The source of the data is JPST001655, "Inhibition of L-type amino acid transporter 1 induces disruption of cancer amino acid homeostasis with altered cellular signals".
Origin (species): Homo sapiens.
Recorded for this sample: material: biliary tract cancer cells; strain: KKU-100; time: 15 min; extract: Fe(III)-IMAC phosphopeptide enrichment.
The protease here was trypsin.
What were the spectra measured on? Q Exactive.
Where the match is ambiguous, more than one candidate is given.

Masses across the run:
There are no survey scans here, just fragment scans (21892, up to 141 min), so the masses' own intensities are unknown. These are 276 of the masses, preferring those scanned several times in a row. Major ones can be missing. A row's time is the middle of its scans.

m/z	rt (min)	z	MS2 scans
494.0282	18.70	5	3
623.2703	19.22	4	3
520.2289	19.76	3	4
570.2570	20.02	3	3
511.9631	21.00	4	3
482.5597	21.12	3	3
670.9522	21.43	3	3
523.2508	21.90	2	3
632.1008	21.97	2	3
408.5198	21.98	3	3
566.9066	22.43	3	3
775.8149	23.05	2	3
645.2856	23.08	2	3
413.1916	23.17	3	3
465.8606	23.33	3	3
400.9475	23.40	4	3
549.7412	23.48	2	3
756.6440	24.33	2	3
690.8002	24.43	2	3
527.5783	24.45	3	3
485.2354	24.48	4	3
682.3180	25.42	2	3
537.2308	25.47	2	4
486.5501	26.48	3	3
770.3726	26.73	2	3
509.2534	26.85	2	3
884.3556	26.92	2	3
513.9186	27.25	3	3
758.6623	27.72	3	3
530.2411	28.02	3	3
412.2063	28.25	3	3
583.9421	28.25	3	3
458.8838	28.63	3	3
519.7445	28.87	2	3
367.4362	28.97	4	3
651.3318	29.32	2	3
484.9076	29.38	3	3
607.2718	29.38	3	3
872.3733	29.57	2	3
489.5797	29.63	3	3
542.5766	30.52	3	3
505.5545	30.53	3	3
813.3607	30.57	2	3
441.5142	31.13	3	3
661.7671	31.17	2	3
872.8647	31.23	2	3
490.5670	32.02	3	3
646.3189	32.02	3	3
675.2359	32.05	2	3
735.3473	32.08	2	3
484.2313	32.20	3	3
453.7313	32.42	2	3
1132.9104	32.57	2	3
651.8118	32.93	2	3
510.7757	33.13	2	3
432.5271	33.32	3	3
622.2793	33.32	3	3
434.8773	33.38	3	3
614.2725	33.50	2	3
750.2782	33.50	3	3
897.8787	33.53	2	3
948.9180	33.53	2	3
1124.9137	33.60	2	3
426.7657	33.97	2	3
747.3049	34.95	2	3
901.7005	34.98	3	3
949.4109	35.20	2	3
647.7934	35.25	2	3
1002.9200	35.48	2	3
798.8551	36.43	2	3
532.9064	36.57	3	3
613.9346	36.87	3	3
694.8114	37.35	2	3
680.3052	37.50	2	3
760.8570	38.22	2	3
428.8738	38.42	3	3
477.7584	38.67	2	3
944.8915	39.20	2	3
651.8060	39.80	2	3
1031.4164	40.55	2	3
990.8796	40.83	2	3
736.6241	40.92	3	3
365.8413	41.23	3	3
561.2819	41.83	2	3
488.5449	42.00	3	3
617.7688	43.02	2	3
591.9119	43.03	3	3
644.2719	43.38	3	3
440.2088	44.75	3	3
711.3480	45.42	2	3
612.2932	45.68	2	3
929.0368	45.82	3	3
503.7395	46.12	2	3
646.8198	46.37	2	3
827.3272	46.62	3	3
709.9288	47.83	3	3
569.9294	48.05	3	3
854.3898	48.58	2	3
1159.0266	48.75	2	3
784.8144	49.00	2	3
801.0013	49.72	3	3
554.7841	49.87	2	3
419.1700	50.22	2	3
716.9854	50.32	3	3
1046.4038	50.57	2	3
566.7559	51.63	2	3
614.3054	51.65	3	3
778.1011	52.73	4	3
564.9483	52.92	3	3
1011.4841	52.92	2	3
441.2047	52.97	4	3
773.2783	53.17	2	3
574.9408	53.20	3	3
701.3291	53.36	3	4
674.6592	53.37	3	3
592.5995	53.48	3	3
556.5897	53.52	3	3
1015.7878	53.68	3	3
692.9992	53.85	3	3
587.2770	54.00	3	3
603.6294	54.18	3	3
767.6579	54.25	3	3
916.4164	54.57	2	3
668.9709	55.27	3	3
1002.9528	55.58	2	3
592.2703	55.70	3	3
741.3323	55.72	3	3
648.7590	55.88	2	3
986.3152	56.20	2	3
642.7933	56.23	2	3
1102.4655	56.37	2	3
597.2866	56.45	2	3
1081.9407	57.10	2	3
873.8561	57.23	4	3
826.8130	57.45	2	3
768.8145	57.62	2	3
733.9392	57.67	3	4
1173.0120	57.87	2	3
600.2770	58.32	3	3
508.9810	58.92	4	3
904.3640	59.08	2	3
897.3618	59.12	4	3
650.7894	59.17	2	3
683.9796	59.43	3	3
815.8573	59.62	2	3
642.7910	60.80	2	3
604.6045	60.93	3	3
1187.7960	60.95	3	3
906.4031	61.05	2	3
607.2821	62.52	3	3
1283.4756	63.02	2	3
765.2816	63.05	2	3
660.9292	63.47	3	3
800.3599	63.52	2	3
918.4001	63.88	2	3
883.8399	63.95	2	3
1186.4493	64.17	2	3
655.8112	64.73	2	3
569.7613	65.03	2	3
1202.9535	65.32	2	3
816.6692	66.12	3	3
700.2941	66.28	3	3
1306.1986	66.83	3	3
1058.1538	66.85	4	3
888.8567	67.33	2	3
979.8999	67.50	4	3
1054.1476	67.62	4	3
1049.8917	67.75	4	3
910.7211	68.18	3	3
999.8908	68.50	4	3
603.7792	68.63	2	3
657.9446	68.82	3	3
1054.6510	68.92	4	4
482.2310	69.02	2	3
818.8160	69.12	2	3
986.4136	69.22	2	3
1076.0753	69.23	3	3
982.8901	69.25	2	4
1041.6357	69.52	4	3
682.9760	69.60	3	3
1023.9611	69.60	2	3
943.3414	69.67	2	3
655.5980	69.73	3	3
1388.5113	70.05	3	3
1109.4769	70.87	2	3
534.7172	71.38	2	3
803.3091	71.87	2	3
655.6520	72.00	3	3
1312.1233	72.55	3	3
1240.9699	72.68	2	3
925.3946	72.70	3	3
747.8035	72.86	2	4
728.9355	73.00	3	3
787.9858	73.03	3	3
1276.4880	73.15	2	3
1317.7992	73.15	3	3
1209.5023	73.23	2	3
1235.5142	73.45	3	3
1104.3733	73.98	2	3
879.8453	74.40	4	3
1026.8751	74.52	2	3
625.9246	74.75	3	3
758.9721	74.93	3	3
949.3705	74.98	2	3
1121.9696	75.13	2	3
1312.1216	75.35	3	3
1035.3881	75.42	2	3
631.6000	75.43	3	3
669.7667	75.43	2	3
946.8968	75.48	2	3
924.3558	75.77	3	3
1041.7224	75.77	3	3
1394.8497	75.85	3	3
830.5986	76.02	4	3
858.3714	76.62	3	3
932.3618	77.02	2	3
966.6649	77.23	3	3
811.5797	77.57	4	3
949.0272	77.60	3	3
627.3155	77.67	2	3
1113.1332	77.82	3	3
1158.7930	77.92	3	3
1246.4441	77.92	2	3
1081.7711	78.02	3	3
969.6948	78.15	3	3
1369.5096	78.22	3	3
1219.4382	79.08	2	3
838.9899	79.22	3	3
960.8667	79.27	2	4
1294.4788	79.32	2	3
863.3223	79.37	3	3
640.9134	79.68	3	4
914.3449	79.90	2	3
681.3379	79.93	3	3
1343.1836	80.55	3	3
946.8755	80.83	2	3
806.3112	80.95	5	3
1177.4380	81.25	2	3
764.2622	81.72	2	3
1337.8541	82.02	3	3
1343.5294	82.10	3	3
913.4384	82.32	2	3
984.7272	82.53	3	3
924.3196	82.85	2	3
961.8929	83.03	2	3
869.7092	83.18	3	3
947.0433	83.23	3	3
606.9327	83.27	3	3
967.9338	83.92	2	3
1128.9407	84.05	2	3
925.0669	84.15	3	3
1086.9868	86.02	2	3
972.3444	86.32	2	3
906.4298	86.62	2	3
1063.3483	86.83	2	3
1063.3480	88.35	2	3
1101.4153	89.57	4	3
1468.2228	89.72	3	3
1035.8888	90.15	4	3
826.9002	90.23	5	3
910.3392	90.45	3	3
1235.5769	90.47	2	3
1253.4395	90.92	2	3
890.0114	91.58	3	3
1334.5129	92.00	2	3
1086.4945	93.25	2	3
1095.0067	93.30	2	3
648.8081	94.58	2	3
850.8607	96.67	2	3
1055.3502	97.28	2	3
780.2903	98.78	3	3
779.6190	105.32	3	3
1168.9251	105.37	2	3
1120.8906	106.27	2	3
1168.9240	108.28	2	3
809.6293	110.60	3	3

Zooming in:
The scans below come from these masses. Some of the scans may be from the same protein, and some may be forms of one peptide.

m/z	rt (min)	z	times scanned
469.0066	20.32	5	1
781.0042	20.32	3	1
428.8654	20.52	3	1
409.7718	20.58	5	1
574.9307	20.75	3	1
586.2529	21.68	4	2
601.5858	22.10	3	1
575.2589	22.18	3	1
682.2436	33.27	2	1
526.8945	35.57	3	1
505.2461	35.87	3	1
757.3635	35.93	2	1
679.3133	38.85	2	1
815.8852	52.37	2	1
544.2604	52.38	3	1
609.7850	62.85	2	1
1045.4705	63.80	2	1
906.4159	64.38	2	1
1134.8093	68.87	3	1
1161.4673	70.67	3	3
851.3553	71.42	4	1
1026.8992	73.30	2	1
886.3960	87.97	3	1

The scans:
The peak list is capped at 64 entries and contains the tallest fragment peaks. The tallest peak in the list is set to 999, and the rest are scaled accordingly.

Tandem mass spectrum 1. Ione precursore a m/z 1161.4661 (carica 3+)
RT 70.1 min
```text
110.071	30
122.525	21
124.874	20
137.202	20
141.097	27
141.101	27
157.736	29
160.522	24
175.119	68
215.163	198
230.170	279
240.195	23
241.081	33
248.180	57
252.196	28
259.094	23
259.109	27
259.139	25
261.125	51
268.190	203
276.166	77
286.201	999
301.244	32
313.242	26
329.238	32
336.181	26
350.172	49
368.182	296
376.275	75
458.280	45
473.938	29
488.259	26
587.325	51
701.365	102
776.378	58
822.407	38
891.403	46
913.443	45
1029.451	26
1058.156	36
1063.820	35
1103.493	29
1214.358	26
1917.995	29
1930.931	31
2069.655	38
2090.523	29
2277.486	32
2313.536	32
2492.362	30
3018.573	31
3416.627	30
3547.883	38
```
Peptide call: [TMT6plex]-VEENPDADS[Phospho]DFDAK[TMT6plex]S[Phospho]S[Phospho]ADDEIEETR (likely)
Source protein: Nuclear speckle splicing regulatory protein 1 (NSRP1, Q9H0G5), if the peptide is right
Labelled peaks: y1 (175.119), whole tag (230.170), y2-NH3 (259.139), y2 (276.166), a1 (301.244), b1 (329.238), b2 (458.280), b3 (587.325), b4 (701.365), y6 (776.378), y7 (891.403), b6 (913.443)

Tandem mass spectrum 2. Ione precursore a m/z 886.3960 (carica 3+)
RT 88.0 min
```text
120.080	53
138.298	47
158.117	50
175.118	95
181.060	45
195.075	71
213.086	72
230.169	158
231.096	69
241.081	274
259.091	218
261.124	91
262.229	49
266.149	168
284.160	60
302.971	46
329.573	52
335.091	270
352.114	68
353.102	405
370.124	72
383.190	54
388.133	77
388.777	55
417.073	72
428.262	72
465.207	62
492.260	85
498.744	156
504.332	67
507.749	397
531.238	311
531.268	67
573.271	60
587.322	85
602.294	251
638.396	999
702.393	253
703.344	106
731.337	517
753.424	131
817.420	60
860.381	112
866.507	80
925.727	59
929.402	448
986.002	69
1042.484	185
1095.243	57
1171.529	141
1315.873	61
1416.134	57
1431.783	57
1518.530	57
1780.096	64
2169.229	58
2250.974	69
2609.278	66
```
Peptide call: [TMT6plex]-GEDAEES[Phospho]LEEEEALDPLGIM[Oxidation]R (confident)
Source protein: HCLS1-binding protein 3 (HS1BP3, Q53T59)
Labelled peaks: y1 (175.118), whole tag (230.169), int EEE-H2O (370.124), int DPLG (383.190), int EEE (388.133), y4-CH4SO (428.262), y4 (492.260), b4 (602.294), y6-CH4SO (638.396), y6 (702.393), a5 (703.344), b5 (731.337), y7-CH4SO (753.424), y7 (817.420), b6 (860.381), y8-CH4SO (866.507), b7-H3PO4 (929.402), b8-H3PO4 (1042.484), b9-H3PO4 (1171.529)

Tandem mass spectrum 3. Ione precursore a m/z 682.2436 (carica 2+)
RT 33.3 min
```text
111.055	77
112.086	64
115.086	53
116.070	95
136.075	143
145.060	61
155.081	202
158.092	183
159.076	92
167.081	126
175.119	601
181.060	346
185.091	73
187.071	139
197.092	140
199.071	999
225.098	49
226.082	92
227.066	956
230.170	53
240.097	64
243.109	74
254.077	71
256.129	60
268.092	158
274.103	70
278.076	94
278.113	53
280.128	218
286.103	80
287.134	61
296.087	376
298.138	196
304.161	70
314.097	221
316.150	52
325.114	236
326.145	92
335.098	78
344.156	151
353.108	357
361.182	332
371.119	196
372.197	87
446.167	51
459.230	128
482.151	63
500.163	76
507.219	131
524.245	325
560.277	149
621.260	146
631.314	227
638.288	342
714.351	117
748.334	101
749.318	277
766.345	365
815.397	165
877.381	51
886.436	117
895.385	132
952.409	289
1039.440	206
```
Peptide call: [Acetyl]-S[Phospho]DSGEQNYGER (probable); [Acetyl]-SDS[Phospho]GEQNYGER (unlikely)
The site of the modification is ambiguous.
Source protein: Transformer-2 protein homolog beta (TRA2B, P62995)
Labelled peaks, taking the likeliest candidate: imm(R-NH3) (112.086), imm(Y) (136.075), int SG (145.060), y1-NH3 (158.092), int GE-CO (159.076), y1 (175.119), int GE (187.071), b2-H3PO4 (227.066), int QN (243.109), int SGE (274.103), int NY (278.113), y2-NH3 (287.134), y2 (304.161), b3-H3PO4 (314.097), y3-NH3 (344.156), y3 (361.182), b4-H3PO4 (371.119), b5-H3PO4 (500.163), y4-NH3 (507.219), y4 (524.245), y5-NH3 (621.260), y5 (638.288), y6-H2O (748.334), y6-NH3 (749.318), y6 (766.345), y7-H2O (877.381), y7 (895.385), y8 (952.409), y9 (1039.440)

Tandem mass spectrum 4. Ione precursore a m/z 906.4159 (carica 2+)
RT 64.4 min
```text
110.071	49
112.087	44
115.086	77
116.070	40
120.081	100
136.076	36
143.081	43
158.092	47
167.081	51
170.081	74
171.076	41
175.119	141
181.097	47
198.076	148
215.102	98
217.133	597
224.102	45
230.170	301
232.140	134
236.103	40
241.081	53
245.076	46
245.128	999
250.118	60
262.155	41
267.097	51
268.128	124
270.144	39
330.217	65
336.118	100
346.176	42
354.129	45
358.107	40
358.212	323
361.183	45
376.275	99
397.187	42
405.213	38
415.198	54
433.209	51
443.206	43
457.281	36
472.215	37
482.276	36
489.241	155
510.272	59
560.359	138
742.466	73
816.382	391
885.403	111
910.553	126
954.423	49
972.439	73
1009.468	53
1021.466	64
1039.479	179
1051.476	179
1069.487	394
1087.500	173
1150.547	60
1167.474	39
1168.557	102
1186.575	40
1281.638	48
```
Peptide call: no peptide assigned

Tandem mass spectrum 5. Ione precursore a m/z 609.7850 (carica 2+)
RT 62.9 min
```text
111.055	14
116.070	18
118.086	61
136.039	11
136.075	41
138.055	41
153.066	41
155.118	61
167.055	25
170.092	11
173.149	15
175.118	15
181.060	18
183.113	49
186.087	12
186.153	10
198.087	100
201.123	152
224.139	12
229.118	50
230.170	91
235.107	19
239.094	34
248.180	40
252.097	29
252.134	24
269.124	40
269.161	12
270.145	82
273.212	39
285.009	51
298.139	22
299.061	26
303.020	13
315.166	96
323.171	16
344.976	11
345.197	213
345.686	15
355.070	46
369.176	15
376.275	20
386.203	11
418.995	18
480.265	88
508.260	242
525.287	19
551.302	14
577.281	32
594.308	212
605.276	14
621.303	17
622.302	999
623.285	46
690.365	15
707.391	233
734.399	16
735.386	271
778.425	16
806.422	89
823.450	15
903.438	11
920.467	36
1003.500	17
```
Peptide call: [TMT6plex]-DYNIANT[Phospho]V (confident)
Source protein: E3 ubiquitin-protein ligase RNF13 (RNF13, O43567)
Labelled peaks: y1 (118.086), imm(Y) (136.075), int AN (186.087), y2-H3PO4 (201.123), whole tag (230.170), y3-H3PO4 (315.166), b1 (345.197), y4-H3PO4 (386.203), a2 (480.265), b2 (508.260), a3 (594.308), b3-NH3 (605.276), b3 (622.302), a4 (707.391), b4 (735.386), a5 (778.425), b5 (806.422), b6-NH3 (903.438), b6 (920.467), b7-H3PO4 (1003.500)

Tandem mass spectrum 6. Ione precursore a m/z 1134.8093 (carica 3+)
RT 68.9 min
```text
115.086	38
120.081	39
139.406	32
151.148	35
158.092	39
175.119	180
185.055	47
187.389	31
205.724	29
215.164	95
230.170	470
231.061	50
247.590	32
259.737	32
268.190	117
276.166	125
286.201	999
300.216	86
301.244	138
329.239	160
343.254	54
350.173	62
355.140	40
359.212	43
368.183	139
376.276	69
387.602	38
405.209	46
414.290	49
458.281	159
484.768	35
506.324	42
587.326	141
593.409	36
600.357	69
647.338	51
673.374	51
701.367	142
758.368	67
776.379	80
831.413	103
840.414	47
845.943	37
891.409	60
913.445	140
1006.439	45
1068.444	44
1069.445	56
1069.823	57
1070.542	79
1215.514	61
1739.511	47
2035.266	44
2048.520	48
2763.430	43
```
Peptide call: [TMT6plex]-VEENPDADS[Phospho]DFDAK[TMT6plex]SS[Phospho]ADDEIEETR (possible); [TMT6plex]-VEENPDADS[Phospho]DFDAK[TMT6plex]S[Phospho]SADDEIEETR (possible)
The site of the modification is ambiguous.
Source protein: Nuclear speckle splicing regulatory protein 1 (NSRP1, Q9H0G5)
Labelled peaks, taking the likeliest candidate: imm(F) (120.081), y1-NH3 (158.092), y1 (175.119), whole tag (230.170), y2 (276.166), a1 (301.244), b1 (329.239), y3 (405.209), b2 (458.281), b3 (587.326), y5 (647.338), a4 (673.374), b4 (701.367), y6-H2O (758.368), y6 (776.379), y13-H3PO4++ (831.413), y7 (891.409), b6 (913.445), y8 (1006.439)

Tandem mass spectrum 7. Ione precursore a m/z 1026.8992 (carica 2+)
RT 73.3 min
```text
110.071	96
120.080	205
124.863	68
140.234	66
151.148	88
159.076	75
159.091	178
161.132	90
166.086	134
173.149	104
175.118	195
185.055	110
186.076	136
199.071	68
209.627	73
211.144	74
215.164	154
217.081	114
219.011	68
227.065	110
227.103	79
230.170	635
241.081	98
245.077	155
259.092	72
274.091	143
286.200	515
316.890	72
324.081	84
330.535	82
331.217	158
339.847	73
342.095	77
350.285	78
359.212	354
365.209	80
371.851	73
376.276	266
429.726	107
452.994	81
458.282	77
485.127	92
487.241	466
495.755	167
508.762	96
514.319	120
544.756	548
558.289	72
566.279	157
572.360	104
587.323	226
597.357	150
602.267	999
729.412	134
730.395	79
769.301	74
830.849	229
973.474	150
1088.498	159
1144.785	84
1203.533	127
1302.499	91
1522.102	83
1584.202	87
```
Peptide call: [TMT6plex]-EVRDEDDDWSS[Phospho]DEF (possible); [TMT6plex]-EVRDEDDDWS[Phospho]SDEF (possible)
The site of the modification is ambiguous.
Source protein: DNA-directed RNA polymerase II subunit GRINL1A (POLR2M, P0CAP2)
Labelled peaks, taking the likeliest candidate: imm(F) (120.080), imm(W) (159.091), y1 (166.086), whole tag (230.170), a1 (331.217), b1 (359.212), b2 (458.282), b7++ (544.756), b3-NH3 (597.357), b8++ (602.267), b4 (729.412), b12-H3PO4++ (830.849), b6 (973.474), b7 (1088.498), b8 (1203.533)

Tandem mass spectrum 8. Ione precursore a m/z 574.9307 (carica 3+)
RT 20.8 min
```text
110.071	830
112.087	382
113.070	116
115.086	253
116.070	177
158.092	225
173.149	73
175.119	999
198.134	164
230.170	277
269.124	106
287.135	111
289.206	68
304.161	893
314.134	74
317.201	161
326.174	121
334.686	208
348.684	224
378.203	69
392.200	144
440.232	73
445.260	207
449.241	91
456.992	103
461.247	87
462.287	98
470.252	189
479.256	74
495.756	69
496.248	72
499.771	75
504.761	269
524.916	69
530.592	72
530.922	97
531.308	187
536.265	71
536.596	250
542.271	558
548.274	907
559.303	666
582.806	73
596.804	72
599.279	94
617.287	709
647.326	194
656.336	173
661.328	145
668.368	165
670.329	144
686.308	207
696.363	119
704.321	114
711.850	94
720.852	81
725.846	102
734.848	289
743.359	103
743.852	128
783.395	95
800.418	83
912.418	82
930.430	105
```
Peptide call: [TMT6plex]-SQNHSRS[Phospho]PSEER (confident)
Source protein: Nuclear speckle splicing regulatory protein 1 (NSRP1, Q9H0G5)
Labelled peaks: imm(H) (110.071), imm(R-NH3) (112.087), y1-NH3 (158.092), y1 (175.119), whole tag (230.170), y2-NH3 (287.135), a1 (289.206), y2 (304.161), int PSE (314.134), b1 (317.201), b4++ (348.684), b5++ (392.200), b2 (445.260), b6-H2O++ (461.247), b6++ (470.252), b7-H3PO4++ (504.761), a3 (531.308), prec-H3PO4+++ (542.271), b3 (559.303), b9-H3PO4++ (596.804), y5-H2O (599.279), y5 (617.287), b10-H3PO4++ (661.328), a4 (668.368), y6-H3PO4 (686.308), b4 (696.363), b11-H3PO4++ (725.846), b5 (783.395)

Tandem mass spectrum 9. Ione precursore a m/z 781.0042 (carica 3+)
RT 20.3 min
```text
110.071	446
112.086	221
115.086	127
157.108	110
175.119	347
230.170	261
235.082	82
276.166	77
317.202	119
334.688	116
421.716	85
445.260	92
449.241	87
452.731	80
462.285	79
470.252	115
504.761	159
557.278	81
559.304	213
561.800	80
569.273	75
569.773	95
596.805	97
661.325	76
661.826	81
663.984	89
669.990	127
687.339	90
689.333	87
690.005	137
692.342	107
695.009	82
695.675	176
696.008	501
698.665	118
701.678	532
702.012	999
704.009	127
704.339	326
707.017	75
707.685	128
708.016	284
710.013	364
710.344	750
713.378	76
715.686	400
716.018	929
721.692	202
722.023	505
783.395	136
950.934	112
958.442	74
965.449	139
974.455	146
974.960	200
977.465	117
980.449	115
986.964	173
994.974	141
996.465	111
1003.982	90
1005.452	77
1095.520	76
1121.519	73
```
Compared with scan 8, the neutral mass is about 618.22 Da heavier. Recurring here: scan 8's b1, b2, b3, b5, b6++ and y1.
Peptide call: [TMT6plex]-SQNHSRS[Phospho]PS[Phospho]EERGHSTR (likely); [TMT6plex]-SQNHSRS[Phospho]PSEERGHS[Phospho]TR (unlikely)
The site of the modification is ambiguous.
Source protein: Nuclear speckle splicing regulatory protein 1 (NSRP1, Q9H0G5)
Labelled peaks, taking the likeliest candidate: imm(H) (110.071), imm(R-NH3) (112.086), y1-H2O (157.108), y1 (175.119), whole tag (230.170), y2 (276.166), b1 (317.202), y7++ (421.716), b2 (445.260), b6++ (470.252), b7-H3PO4++ (504.761), y5 (557.278), b3 (559.304), y10-H3PO4++ (569.273), y10-H3PO4++ M+1 (569.773), y6 (713.378), b5 (783.395)

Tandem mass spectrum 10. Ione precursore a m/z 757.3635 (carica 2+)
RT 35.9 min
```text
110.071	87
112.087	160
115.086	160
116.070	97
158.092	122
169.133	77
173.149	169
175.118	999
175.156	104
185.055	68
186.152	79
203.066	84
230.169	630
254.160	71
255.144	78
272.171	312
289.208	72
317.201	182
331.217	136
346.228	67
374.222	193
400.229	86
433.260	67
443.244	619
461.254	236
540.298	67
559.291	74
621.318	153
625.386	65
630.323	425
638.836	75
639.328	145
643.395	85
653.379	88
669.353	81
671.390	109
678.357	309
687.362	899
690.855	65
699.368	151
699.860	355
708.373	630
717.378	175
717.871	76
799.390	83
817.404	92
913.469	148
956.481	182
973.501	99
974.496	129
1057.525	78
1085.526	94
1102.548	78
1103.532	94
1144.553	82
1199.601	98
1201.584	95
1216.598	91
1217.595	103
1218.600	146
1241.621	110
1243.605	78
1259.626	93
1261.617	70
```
Peptide call: [TMT6plex]-SGSPISS[Phospho]EERR (possible); [TMT6plex]-SGSPIS[Phospho]SEERR (possible); [TMT6plex]-SGS[Phospho]PISSEERR (unlikely)
The site of the modification is ambiguous.
Source protein: DNA-directed RNA polymerase II subunit GRINL1A (POLR2M, P0CAP2)
Labelled peaks, taking the likeliest candidate: imm(R-NH3) (112.087), y1-NH3 (158.092), y1 (175.118), whole tag (230.169), a1 (289.208), b1 (317.201), y2 (331.217), a2 (346.228), b2 (374.222), a3 (433.260), b3-H2O (443.244), b3 (461.254), b4-H2O (540.298), b10-H3PO4++ (621.318), a5 (643.395), b5-H2O (653.379), b5 (671.390), prec-H3PO4++ (708.373), b8-H3PO4 (956.481), b9-H3PO4 (1085.526), b10-H3PO4 (1241.621)

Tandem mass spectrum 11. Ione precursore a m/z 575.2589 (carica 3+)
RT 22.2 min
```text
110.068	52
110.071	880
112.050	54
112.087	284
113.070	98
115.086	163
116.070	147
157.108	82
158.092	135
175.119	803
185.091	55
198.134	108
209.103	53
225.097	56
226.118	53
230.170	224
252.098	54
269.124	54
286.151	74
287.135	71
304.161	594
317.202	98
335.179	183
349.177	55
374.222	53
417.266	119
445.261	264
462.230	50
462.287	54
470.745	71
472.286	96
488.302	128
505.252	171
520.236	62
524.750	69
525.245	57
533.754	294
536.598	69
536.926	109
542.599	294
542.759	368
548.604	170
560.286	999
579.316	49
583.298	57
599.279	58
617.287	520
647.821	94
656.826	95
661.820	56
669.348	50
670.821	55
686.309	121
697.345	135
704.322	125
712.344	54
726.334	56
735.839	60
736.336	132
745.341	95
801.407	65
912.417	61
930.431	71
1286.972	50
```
Relative to scan 8, this peptide measures about 0.98 Da heavier. The peaks in common include scan 8's b1, b2, y1, y2 and y5. Moved by the same mass, divided by the ion's charge: that scan's b3 to 560.286, b4 to 697.345, b4++ to 349.177.
Peptide call: [TMT6plex]-SQN[Deamidated]HS[Phospho]RSPSEER (probable)
Source protein: Nuclear speckle splicing regulatory protein 1 (NSRP1, Q9H0G5)
Labelled peaks: imm(H) (110.071), imm(R-NH3) (112.087), y1-H2O (157.108), y1-NH3 (158.092), y1 (175.119), int SP (185.091), whole tag (230.170), y2-H2O (286.151), y2-NH3 (287.135), y2 (304.161), b1 (317.202), b4++ (349.177), a2 (417.266), b2 (445.261), b7-H3PO4++ (505.252), y4 (520.236), y9-H3PO4++ (533.754), prec-H3PO4+++ (542.599), b3 (560.286), y5-H2O (599.279), y5 (617.287), b10-H3PO4++ (661.820), a4 (669.348), y6-H2O (686.309), b4 (697.345), y6 (704.322), b11-H3PO4++ (726.334)

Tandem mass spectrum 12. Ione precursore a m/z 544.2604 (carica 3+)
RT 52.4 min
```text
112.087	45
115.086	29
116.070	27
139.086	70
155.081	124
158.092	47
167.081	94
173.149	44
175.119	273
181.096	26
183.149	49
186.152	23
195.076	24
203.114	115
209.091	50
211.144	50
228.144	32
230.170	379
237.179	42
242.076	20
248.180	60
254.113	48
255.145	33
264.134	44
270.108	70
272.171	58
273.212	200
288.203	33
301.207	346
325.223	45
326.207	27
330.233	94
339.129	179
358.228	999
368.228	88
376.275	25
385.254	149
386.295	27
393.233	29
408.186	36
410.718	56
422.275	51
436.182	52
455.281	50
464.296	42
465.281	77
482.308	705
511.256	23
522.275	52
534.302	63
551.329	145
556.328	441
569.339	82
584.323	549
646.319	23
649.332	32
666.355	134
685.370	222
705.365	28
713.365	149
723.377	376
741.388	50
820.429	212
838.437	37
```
Peptide call: [TMT6plex]-AGPEEPGDS[Phospho]PPLR (confident)
Source protein: Sterol regulatory element-binding protein cleavage-activating protein (SCAP, Q12770)
Labelled peaks: imm(R-NH3) (112.087), int GP (155.081), y1-NH3 (158.092), y1 (175.119), int PL-CO (183.149), int PL (211.144), whole tag (230.170), int PGD (270.108), a1 (273.212), y2 (288.203), b1 (301.207), a2 (330.233), b2 (358.228), y3-NH3 (368.228), y3 (385.254), y8-H3PO4++ (410.718), b3 (455.281), y4-H2O (464.296), y4-NH3 (465.281), y4 (482.308), y5-H3PO4 (551.329), a4 (556.328), b4 (584.323), y6-H3PO4 (666.355), a5 (685.370), b5 (713.365), y7-H3PO4 (723.377), y8-H3PO4 (820.429)

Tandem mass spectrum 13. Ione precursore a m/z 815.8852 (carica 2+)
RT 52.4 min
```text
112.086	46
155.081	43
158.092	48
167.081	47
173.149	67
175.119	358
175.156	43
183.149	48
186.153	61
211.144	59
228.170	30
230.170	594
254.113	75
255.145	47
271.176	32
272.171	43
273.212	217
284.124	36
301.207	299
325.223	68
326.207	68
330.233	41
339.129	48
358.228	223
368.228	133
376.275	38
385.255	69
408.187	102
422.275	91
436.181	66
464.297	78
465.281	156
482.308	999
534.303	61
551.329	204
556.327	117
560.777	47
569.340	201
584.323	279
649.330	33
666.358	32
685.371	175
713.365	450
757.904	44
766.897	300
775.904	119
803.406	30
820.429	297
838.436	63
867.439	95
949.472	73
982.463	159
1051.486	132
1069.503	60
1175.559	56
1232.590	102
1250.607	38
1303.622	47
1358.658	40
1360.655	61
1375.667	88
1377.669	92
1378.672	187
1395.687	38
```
The same neutral mass as scan 12, in a different charge state and at about the same time. The peaks in common include that scan's b1, b2, b4, b5, y1, y3 and y4.
Peptide call: [TMT6plex]-AGPEEPGDS[Phospho]PPLR (confident)
Source protein: Sterol regulatory element-binding protein cleavage-activating protein (SCAP, Q12770)
Labelled peaks: imm(R-NH3) (112.086), int GP (155.081), y1-NH3 (158.092), y1 (175.119), int PL-CO (183.149), int PL (211.144), whole tag (230.170), y2-NH3 (271.176), a1 (273.212), int GPE (284.124), b1 (301.207), a2 (330.233), b2 (358.228), y3-NH3 (368.228), y3 (385.255), y4-H2O (464.297), y4-NH3 (465.281), y4 (482.308), y5-H3PO4 (551.329), a4 (556.327), b4 (584.323), y6-H3PO4 (666.358), a5 (685.371), b5 (713.365), prec-H3PO4++ (766.897), y8-H3PO4 (820.429), b7 (867.439), y9-H3PO4 (949.472), b8 (982.463), b9-H3PO4 (1051.486), y11-H3PO4 (1175.559), y12-H3PO4 (1232.590)

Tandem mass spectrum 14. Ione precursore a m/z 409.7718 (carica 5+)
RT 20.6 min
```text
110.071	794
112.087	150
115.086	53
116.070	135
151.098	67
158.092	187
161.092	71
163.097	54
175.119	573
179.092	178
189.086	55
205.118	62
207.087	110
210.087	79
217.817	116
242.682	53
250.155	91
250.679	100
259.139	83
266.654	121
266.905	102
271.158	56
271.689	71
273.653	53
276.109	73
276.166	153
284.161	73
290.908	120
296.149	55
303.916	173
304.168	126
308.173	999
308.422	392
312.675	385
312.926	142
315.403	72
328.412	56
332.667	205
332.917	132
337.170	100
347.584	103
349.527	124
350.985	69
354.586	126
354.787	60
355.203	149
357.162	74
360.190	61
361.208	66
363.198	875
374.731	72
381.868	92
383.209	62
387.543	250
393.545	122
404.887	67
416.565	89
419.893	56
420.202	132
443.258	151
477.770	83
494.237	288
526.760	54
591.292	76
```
Peptide call: [TMT6plex]-RRHS[Phospho]HS[Phospho]HS[Phospho]PMSTR (probable)
Source protein: Transformer-2 protein homolog beta (TRA2B, P62995)
Labelled peaks: imm(H) (110.071), imm(R-NH3) (112.087), y1-NH3 (158.092), y1 (175.119), y2-NH3 (259.139), b2++ (271.689), y2 (276.166), y5++ (296.149), y8+++ (354.787), y3 (363.198), b4-H3PO4++ (374.731), b5-H3PO4++ (443.258), y4 (494.237), b6-H3PO4++ (526.760), y5 (591.292)

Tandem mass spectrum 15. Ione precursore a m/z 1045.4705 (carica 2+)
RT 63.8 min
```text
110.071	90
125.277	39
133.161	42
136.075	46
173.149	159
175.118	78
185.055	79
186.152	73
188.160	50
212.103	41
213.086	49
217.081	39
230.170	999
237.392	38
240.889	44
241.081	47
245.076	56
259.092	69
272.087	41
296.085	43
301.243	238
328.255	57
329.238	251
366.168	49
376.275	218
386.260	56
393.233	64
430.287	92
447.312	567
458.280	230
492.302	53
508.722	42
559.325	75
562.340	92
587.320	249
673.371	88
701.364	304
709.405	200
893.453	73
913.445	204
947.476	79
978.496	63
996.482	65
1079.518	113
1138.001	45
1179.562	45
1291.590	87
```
Peptide call: [TMT6plex]-VEENPDADS[Phospho]DFDAK[TMT6plex] (confident)
Source protein: Nuclear speckle splicing regulatory protein 1 (NSRP1, Q9H0G5)
Labelled peaks: int NP (212.103), int PD (213.086), whole tag (230.170), int EE-H2O (241.081), int EE (259.092), a1 (301.243), b1 (329.238), y1 (376.275), a2 (430.287), y2 (447.312), b2 (458.280), a3 (559.325), y3 (562.340), b3 (587.320), a4 (673.371), b4 (701.364), y4 (709.405), y6-H3PO4 (893.453), b6 (913.445), prec-H3PO4++ (996.482), y8-H3PO4 (1079.518), y10-H3PO4 (1291.590)

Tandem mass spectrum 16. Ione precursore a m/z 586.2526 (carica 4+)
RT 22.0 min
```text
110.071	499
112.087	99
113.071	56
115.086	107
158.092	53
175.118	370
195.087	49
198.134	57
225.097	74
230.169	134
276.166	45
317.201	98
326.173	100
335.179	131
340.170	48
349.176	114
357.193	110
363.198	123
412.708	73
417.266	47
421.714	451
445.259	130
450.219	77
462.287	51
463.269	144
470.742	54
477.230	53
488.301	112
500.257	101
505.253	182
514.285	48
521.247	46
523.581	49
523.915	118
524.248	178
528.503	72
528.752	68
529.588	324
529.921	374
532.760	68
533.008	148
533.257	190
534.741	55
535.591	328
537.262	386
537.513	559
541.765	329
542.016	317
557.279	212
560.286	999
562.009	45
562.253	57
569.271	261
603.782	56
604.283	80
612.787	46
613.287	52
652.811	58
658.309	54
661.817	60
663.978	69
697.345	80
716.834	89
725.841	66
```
Compared with scan 11, this peptide measures about 618.23 Da heavier. Shared peaks include that scan's b1, b2, b3, b4, b4++ and y1.
Peptide call: [TMT6plex]-SQN[Deamidated]HS[Phospho]RS[Phospho]PSEERGHSTR (probable)
Source protein: Nuclear speckle splicing regulatory protein 1 (NSRP1, Q9H0G5)
Labelled peaks: imm(H) (110.071), imm(R-NH3) (112.087), y1-NH3 (158.092), y1 (175.118), int GH (195.087), int HS (225.097), whole tag (230.169), y2 (276.166), b1 (317.201), b4-H2O++ (340.170), b4++ (349.176), y6++ (357.193), y3 (363.198), y7-H2O++ (412.708), a2 (417.266), y7++ (421.714), b2 (445.259), y8-H2O++ (477.230), y4 (500.257), y5 (557.279), b3 (560.286), y10-H2O++ (569.271), y11-H3PO4++ (612.787), y11-H3PO4++ M+1 (613.287), b4 (697.345)

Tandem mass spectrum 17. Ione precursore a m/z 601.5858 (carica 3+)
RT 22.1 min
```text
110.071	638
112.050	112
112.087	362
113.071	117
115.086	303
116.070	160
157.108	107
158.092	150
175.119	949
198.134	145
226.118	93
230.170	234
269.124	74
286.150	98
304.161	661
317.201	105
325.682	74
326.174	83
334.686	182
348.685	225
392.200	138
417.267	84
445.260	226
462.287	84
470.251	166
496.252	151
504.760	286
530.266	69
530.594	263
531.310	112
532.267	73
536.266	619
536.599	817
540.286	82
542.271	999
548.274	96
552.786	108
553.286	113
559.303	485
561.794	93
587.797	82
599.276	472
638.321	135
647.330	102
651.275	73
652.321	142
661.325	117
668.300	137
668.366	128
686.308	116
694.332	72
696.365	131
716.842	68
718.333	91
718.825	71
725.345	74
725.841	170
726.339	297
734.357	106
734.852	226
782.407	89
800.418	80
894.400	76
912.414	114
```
Compared with scan 8, this peptide measures about 79.97 Da heavier. Recurring here: scan 8's b2, b3, b4, b4++, b5++, b6++, y1 and y2.
Peptide call: [TMT6plex]-SQNHSRS[Phospho]PS[Phospho]EER (probable)
Source protein: Nuclear speckle splicing regulatory protein 1 (NSRP1, Q9H0G5)
Labelled peaks: imm(H) (110.071), imm(R-NH3) (112.087), y1-H2O (157.108), y1-NH3 (158.092), y1 (175.119), whole tag (230.170), y2-H2O (286.150), y2 (304.161), b1 (317.201), b4++ (348.685), b5++ (392.200), a2 (417.267), b2 (445.260), b6++ (470.251), b7-H3PO4++ (504.760), a3 (531.310), b3-NH3 (542.271), b8-H3PO4++ (553.286), b3 (559.303), y5-H3PO4 (599.276), a4 (668.366), b4 (696.365)

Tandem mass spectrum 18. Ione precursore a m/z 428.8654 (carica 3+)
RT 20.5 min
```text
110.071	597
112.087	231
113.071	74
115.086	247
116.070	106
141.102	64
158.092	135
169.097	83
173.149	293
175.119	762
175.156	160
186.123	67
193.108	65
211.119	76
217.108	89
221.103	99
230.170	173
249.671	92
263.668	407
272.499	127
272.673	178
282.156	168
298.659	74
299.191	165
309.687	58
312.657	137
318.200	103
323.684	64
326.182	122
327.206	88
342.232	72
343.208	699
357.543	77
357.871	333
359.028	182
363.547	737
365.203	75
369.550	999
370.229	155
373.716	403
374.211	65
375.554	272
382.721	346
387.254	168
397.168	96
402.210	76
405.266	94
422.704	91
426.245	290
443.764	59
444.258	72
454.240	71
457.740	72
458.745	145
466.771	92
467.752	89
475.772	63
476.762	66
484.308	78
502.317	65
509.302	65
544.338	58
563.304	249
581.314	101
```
Peptide call: [TMT6plex]-S[Phospho]ARHT[Phospho]PAR (confident)
Source protein: Transformer-2 protein homolog beta (TRA2B, P62995)
Labelled peaks: imm(H) (110.071), imm(R-NH3) (112.087), y1-NH3 (158.092), y1 (175.119), whole tag (230.170), b3-H3PO4++ (263.668), y5-H3PO4++ (282.156), b3++ (312.657), y3-NH3 (326.182), y3 (343.208), int ARH (365.203), b2-H3PO4 (370.229), b1 (397.168), b5-H3PO4++ (422.704), y4-H3PO4 (426.245), y5-H3PO4 (563.304)

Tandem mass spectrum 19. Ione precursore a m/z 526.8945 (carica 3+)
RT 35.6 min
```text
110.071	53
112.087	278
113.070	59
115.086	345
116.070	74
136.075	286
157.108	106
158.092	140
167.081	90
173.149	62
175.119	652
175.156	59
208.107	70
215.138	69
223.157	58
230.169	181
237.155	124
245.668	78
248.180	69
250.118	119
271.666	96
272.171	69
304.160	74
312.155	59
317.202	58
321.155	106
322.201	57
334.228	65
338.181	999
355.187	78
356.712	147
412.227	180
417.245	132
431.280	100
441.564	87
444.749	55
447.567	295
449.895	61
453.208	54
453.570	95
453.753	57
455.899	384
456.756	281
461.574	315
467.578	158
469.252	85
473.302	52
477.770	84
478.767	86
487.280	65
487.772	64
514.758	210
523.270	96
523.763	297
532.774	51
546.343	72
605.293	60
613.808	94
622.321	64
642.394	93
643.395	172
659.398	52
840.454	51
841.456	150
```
Peptide call: [TMT6plex]-SRS[Phospho]Y[Phospho]SRDYR (unlikely); [TMT6plex]-SRS[Phospho]YS[Phospho]RDYR (unlikely)
The site of the modification is ambiguous.
Source protein: Transformer-2 protein homolog beta (TRA2B, P62995), if the peptide is right
Labelled peaks, taking the likeliest candidate: imm(R-NH3) (112.087), imm(Y) (136.075), y1-H2O (157.108), y1-NH3 (158.092), y1 (175.119), whole tag (230.169), b2++ (237.155), b3-H3PO4++ (271.666), b1 (317.202), y2-NH3 (321.155), y2 (338.181), y3 (453.208), b2 (473.302)

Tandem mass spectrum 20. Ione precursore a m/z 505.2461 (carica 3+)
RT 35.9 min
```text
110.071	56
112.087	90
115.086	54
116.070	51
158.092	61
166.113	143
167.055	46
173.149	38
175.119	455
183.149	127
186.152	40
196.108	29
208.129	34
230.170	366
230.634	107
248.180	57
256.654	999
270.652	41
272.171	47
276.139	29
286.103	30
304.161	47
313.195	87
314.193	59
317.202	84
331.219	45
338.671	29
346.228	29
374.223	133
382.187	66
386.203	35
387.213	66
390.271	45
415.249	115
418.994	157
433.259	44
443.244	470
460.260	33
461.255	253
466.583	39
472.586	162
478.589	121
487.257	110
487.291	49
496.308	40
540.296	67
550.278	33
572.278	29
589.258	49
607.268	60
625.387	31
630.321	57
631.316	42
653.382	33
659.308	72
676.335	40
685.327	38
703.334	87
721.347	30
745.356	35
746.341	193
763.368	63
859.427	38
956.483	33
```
Peptide call: [TMT6plex]-SGS[Phospho]PISSEERR (confident)
Source protein: DNA-directed RNA polymerase II subunit GRINL1A (POLR2M, P0CAP2)
Labelled peaks: imm(R-NH3) (112.087), y1-NH3 (158.092), y2++ (166.113), y1 (175.119), whole tag (230.170), y3++ (230.634), y2-NH3 (314.193), b1 (317.202), y2 (331.219), y5++ (338.671), a2 (346.228), b2 (374.223), y6++ (382.187), b3-H3PO4 (443.244), y3 (460.260), prec-H3PO4+++ (472.586), y8++ (487.257), b4-H3PO4 (540.296), y10-H3PO4++ (550.278), y4-NH3 (572.278), b5-H3PO4 (653.382), y5-NH3 (659.308), y5 (676.335), y6-H2O (745.356), y6-NH3 (746.341), y6 (763.368), y7-NH3 (859.427), b8-H3PO4 (956.483)

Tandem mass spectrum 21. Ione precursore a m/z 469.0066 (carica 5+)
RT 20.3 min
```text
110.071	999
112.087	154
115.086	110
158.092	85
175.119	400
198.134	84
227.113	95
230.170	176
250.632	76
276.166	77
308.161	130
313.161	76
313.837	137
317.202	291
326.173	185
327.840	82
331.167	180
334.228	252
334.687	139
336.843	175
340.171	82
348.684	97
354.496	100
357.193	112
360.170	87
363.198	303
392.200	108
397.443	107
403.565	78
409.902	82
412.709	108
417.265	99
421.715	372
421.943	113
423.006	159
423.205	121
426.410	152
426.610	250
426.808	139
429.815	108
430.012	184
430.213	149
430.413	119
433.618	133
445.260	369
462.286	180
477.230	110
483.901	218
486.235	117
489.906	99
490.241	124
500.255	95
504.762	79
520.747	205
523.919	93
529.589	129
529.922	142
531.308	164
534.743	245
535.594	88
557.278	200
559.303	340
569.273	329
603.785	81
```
Against scan 16, the neutral mass is about 0.98 Da lighter. Recurring here: that scan's b2, y1, y2, y3, y4, y5, y6++ and y7++. Shifted by that mass, divided by the ion's charge: that scan's b3 to 559.303, b4++ to 348.684.
Peptide call: [TMT6plex]-SQNHSRS[Phospho]PS[Phospho]EERGHSTR (probable); [TMT6plex]-SQNHS[Phospho]RSPS[Phospho]EERGHSTR (unlikely)
The site of the modification is ambiguous.
Source protein: Nuclear speckle splicing regulatory protein 1 (NSRP1, Q9H0G5)
Labelled peaks, taking the likeliest candidate: imm(H) (110.071), imm(R-NH3) (112.087), y1-NH3 (158.092), y1 (175.119), whole tag (230.170), y4++ (250.632), y2 (276.166), b6+++ (313.837), b1 (317.202), b4-NH3++ (340.171), b4++ (348.684), y6++ (357.193), y3 (363.198), b5++ (392.200), y7-H2O++ (412.709), a2 (417.265), y7++ (421.715), b2 (445.260), y8-H2O++ (477.230), y8++ (486.235), y4 (500.255), b7-H3PO4++ (504.762), y9-H3PO4++ (520.747), a3 (531.308), y5 (557.278), b3 (559.303), y10-H3PO4++ (569.273)

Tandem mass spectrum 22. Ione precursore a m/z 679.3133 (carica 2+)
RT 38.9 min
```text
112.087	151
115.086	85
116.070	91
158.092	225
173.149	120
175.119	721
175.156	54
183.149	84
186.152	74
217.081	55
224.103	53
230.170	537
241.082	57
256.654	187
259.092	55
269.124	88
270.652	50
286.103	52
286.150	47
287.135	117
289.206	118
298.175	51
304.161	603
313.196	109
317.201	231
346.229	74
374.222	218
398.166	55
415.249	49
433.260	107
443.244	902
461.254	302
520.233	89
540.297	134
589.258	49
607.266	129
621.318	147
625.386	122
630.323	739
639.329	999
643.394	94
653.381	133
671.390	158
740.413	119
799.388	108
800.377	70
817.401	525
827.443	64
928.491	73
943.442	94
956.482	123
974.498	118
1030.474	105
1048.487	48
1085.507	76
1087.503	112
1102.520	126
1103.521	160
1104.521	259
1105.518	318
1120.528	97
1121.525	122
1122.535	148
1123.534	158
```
Compared with scan 20, the neutral mass is about 156.10 Da lighter. The peaks in common include that scan's b1, b2 and y1. Shifted by that mass: scan 20's y3 to 304.161 (y2 here), y5 to 520.233 (y4 here), y6 to 607.266 (y5 here).
Peptide call: [TMT6plex]-SGS[Phospho]PISSEER (confident)
Source protein: DNA-directed RNA polymerase II subunit GRINL1A (POLR2M, P0CAP2)
Labelled peaks: imm(R-NH3) (112.087), y1-NH3 (158.092), y1 (175.119), int SE (217.081), whole tag (230.170), int EE-H2O (241.082), int EE (259.092), y2-H2O (286.150), y2-NH3 (287.135), a1 (289.206), int PIS (298.175), y2 (304.161), b1 (317.201), a2 (346.229), b2 (374.222), b3-H3PO4 (443.244), y4 (520.233), b4-H3PO4 (540.297), y5-H2O (589.258), y5 (607.266), prec-H3PO4++ (630.323), b5-H3PO4 (653.381), b6-H3PO4 (740.413), y7-H2O (799.388), y7-NH3 (800.377), y7 (817.401), b7-H3PO4 (827.443), y9-H3PO4 (943.442), b8-H3PO4 (956.482)

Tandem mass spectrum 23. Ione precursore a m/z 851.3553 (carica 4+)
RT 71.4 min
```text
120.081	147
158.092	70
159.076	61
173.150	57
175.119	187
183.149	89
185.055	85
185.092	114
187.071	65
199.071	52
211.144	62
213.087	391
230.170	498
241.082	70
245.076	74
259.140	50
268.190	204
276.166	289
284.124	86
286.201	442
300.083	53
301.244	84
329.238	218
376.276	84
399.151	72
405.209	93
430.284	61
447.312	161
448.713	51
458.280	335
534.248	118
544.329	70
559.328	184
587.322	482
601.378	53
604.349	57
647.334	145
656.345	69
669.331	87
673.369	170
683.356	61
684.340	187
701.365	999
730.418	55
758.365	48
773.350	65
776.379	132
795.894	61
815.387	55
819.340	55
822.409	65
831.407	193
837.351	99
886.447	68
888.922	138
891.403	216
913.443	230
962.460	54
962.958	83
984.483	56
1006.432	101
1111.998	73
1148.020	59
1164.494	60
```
Against scan 15, the neutral mass is about 1312.47 Da heavier. Shared peaks include scan 15's b1, b2, b3, b4 and b6.
Peptide call: [TMT6plex]-VEENPDADS[Phospho]DFDAK[TMT6plex]S[Phospho]SADDEIEETR (likely); [TMT6plex]-VEENPDADS[Phospho]DFDAK[TMT6plex]SS[Phospho]ADDEIEETR (unlikely)
The site of the modification is ambiguous.
Source protein: Nuclear speckle splicing regulatory protein 1 (NSRP1, Q9H0G5)
Labelled peaks, taking the likeliest candidate: imm(F) (120.081), y1-NH3 (158.092), int SA (159.076), y1 (175.119), int PD-CO (185.092), int DA (187.071), int PD (213.087), whole tag (230.170), int DE (245.076), y2-NH3 (259.140), y2 (276.166), int PDA (284.124), a1 (301.244), b1 (329.238), int PDAD (399.151), y3 (405.209), a2 (430.284), b2 (458.280), y4 (534.248), int DAK[TMT6plex] (544.329), a3 (559.328), b3 (587.322), y5 (647.334), a4 (673.369), b4-H2O (683.356), b4-NH3 (684.340), b4 (701.365), y6-H2O (758.365), y6 (776.379), y12-H3PO4++ (795.894), y13-H3PO4++ (831.407), y14-H3PO4++ (888.922), y7 (891.403), b6 (913.443), y15-H3PO4++ (962.460), y15-H3PO4++ M+1 (962.958), b7 (984.483), y8 (1006.432), y10 (1164.494)

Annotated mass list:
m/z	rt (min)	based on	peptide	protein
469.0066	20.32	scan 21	[TMT6plex]-SQNHSRS[Phospho]PS[Phospho]EERGHSTR (site uncertain)	NSRP1
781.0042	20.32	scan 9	[TMT6plex]-SQNHSRS[Phospho]PS[Phospho]EERGHSTR (site uncertain)	NSRP1
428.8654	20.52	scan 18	[TMT6plex]-S[Phospho]ARHT[Phospho]PAR	TRA2B
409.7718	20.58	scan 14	[TMT6plex]-RRHS[Phospho]HS[Phospho]HS[Phospho]PMSTR	TRA2B
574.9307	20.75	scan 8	[TMT6plex]-SQNHSRS[Phospho]PSEER	NSRP1
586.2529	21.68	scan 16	[TMT6plex]-SQN[Deamidated]HS[Phospho]RS[Phospho]PSEERGHSTR	NSRP1
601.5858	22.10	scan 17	[TMT6plex]-SQNHSRS[Phospho]PS[Phospho]EER	NSRP1
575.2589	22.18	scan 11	[TMT6plex]-SQN[Deamidated]HS[Phospho]RSPSEER	NSRP1
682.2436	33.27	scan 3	[Acetyl]-S[Phospho]DSGEQNYGER (site uncertain)	TRA2B
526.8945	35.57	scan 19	[TMT6plex]-SRS[Phospho]Y[Phospho]SRDYR (only a guess)	TRA2B, if the peptide is right
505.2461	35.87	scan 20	[TMT6plex]-SGS[Phospho]PISSEERR	POLR2M
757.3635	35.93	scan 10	[TMT6plex]-SGSPISS[Phospho]EERR (site uncertain)	POLR2M
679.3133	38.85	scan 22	[TMT6plex]-SGS[Phospho]PISSEER	POLR2M
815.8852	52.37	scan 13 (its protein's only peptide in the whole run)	[TMT6plex]-AGPEEPGDS[Phospho]PPLR	SCAP (rests on one peptide)
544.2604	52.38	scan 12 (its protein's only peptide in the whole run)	[TMT6plex]-AGPEEPGDS[Phospho]PPLR	SCAP (rests on one peptide)
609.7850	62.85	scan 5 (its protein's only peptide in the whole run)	[TMT6plex]-DYNIANT[Phospho]V	RNF13 (rests on one peptide)
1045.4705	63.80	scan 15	[TMT6plex]-VEENPDADS[Phospho]DFDAK[TMT6plex]	NSRP1
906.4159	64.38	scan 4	unlabelled	-
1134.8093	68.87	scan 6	[TMT6plex]-VEENPDADS[Phospho]DFDAK[TMT6plex]SS[Phospho]ADDEIEETR (site uncertain)	NSRP1
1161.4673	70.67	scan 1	[TMT6plex]-VEENPDADS[Phospho]DFDAK[TMT6plex]S[Phospho]S[Phospho]ADDEIEETR (uncertain)	NSRP1, if the peptide is right
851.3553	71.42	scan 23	[TMT6plex]-VEENPDADS[Phospho]DFDAK[TMT6plex]S[Phospho]SADDEIEETR (site uncertain)	NSRP1
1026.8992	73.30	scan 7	[TMT6plex]-EVRDEDDDWSS[Phospho]DEF (site uncertain)	POLR2M
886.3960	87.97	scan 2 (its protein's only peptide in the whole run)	[TMT6plex]-GEDAEES[Phospho]LEEEEALDPLGIM[Oxidation]R	HS1BP3 (rests on one peptide)

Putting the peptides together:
- Scans 3, 14 and 18: 3 peptides of Transformer-2 protein homolog beta (TRA2B, P62995). These scans cover residues 2-12, 29-36 and 92-104 of its 288 residues. Scan 19 may belong here too.
- Scans 6, 8, 9, 11, 15, 16, 17, 21 and 23: 4 peptides of Nuclear speckle splicing regulatory protein 1 (NSRP1, Q9H0G5). These scans cover residues 240-264 and 285-301 of its 558 residues. Scan 1 may belong here too.
- Scans 7, 10, 20 and 22: 3 peptides of DNA-directed RNA polymerase II subunit GRINL1A (POLR2M, P0CAP2). These scans cover residues 268-278 and 355-368 of its 368 residues.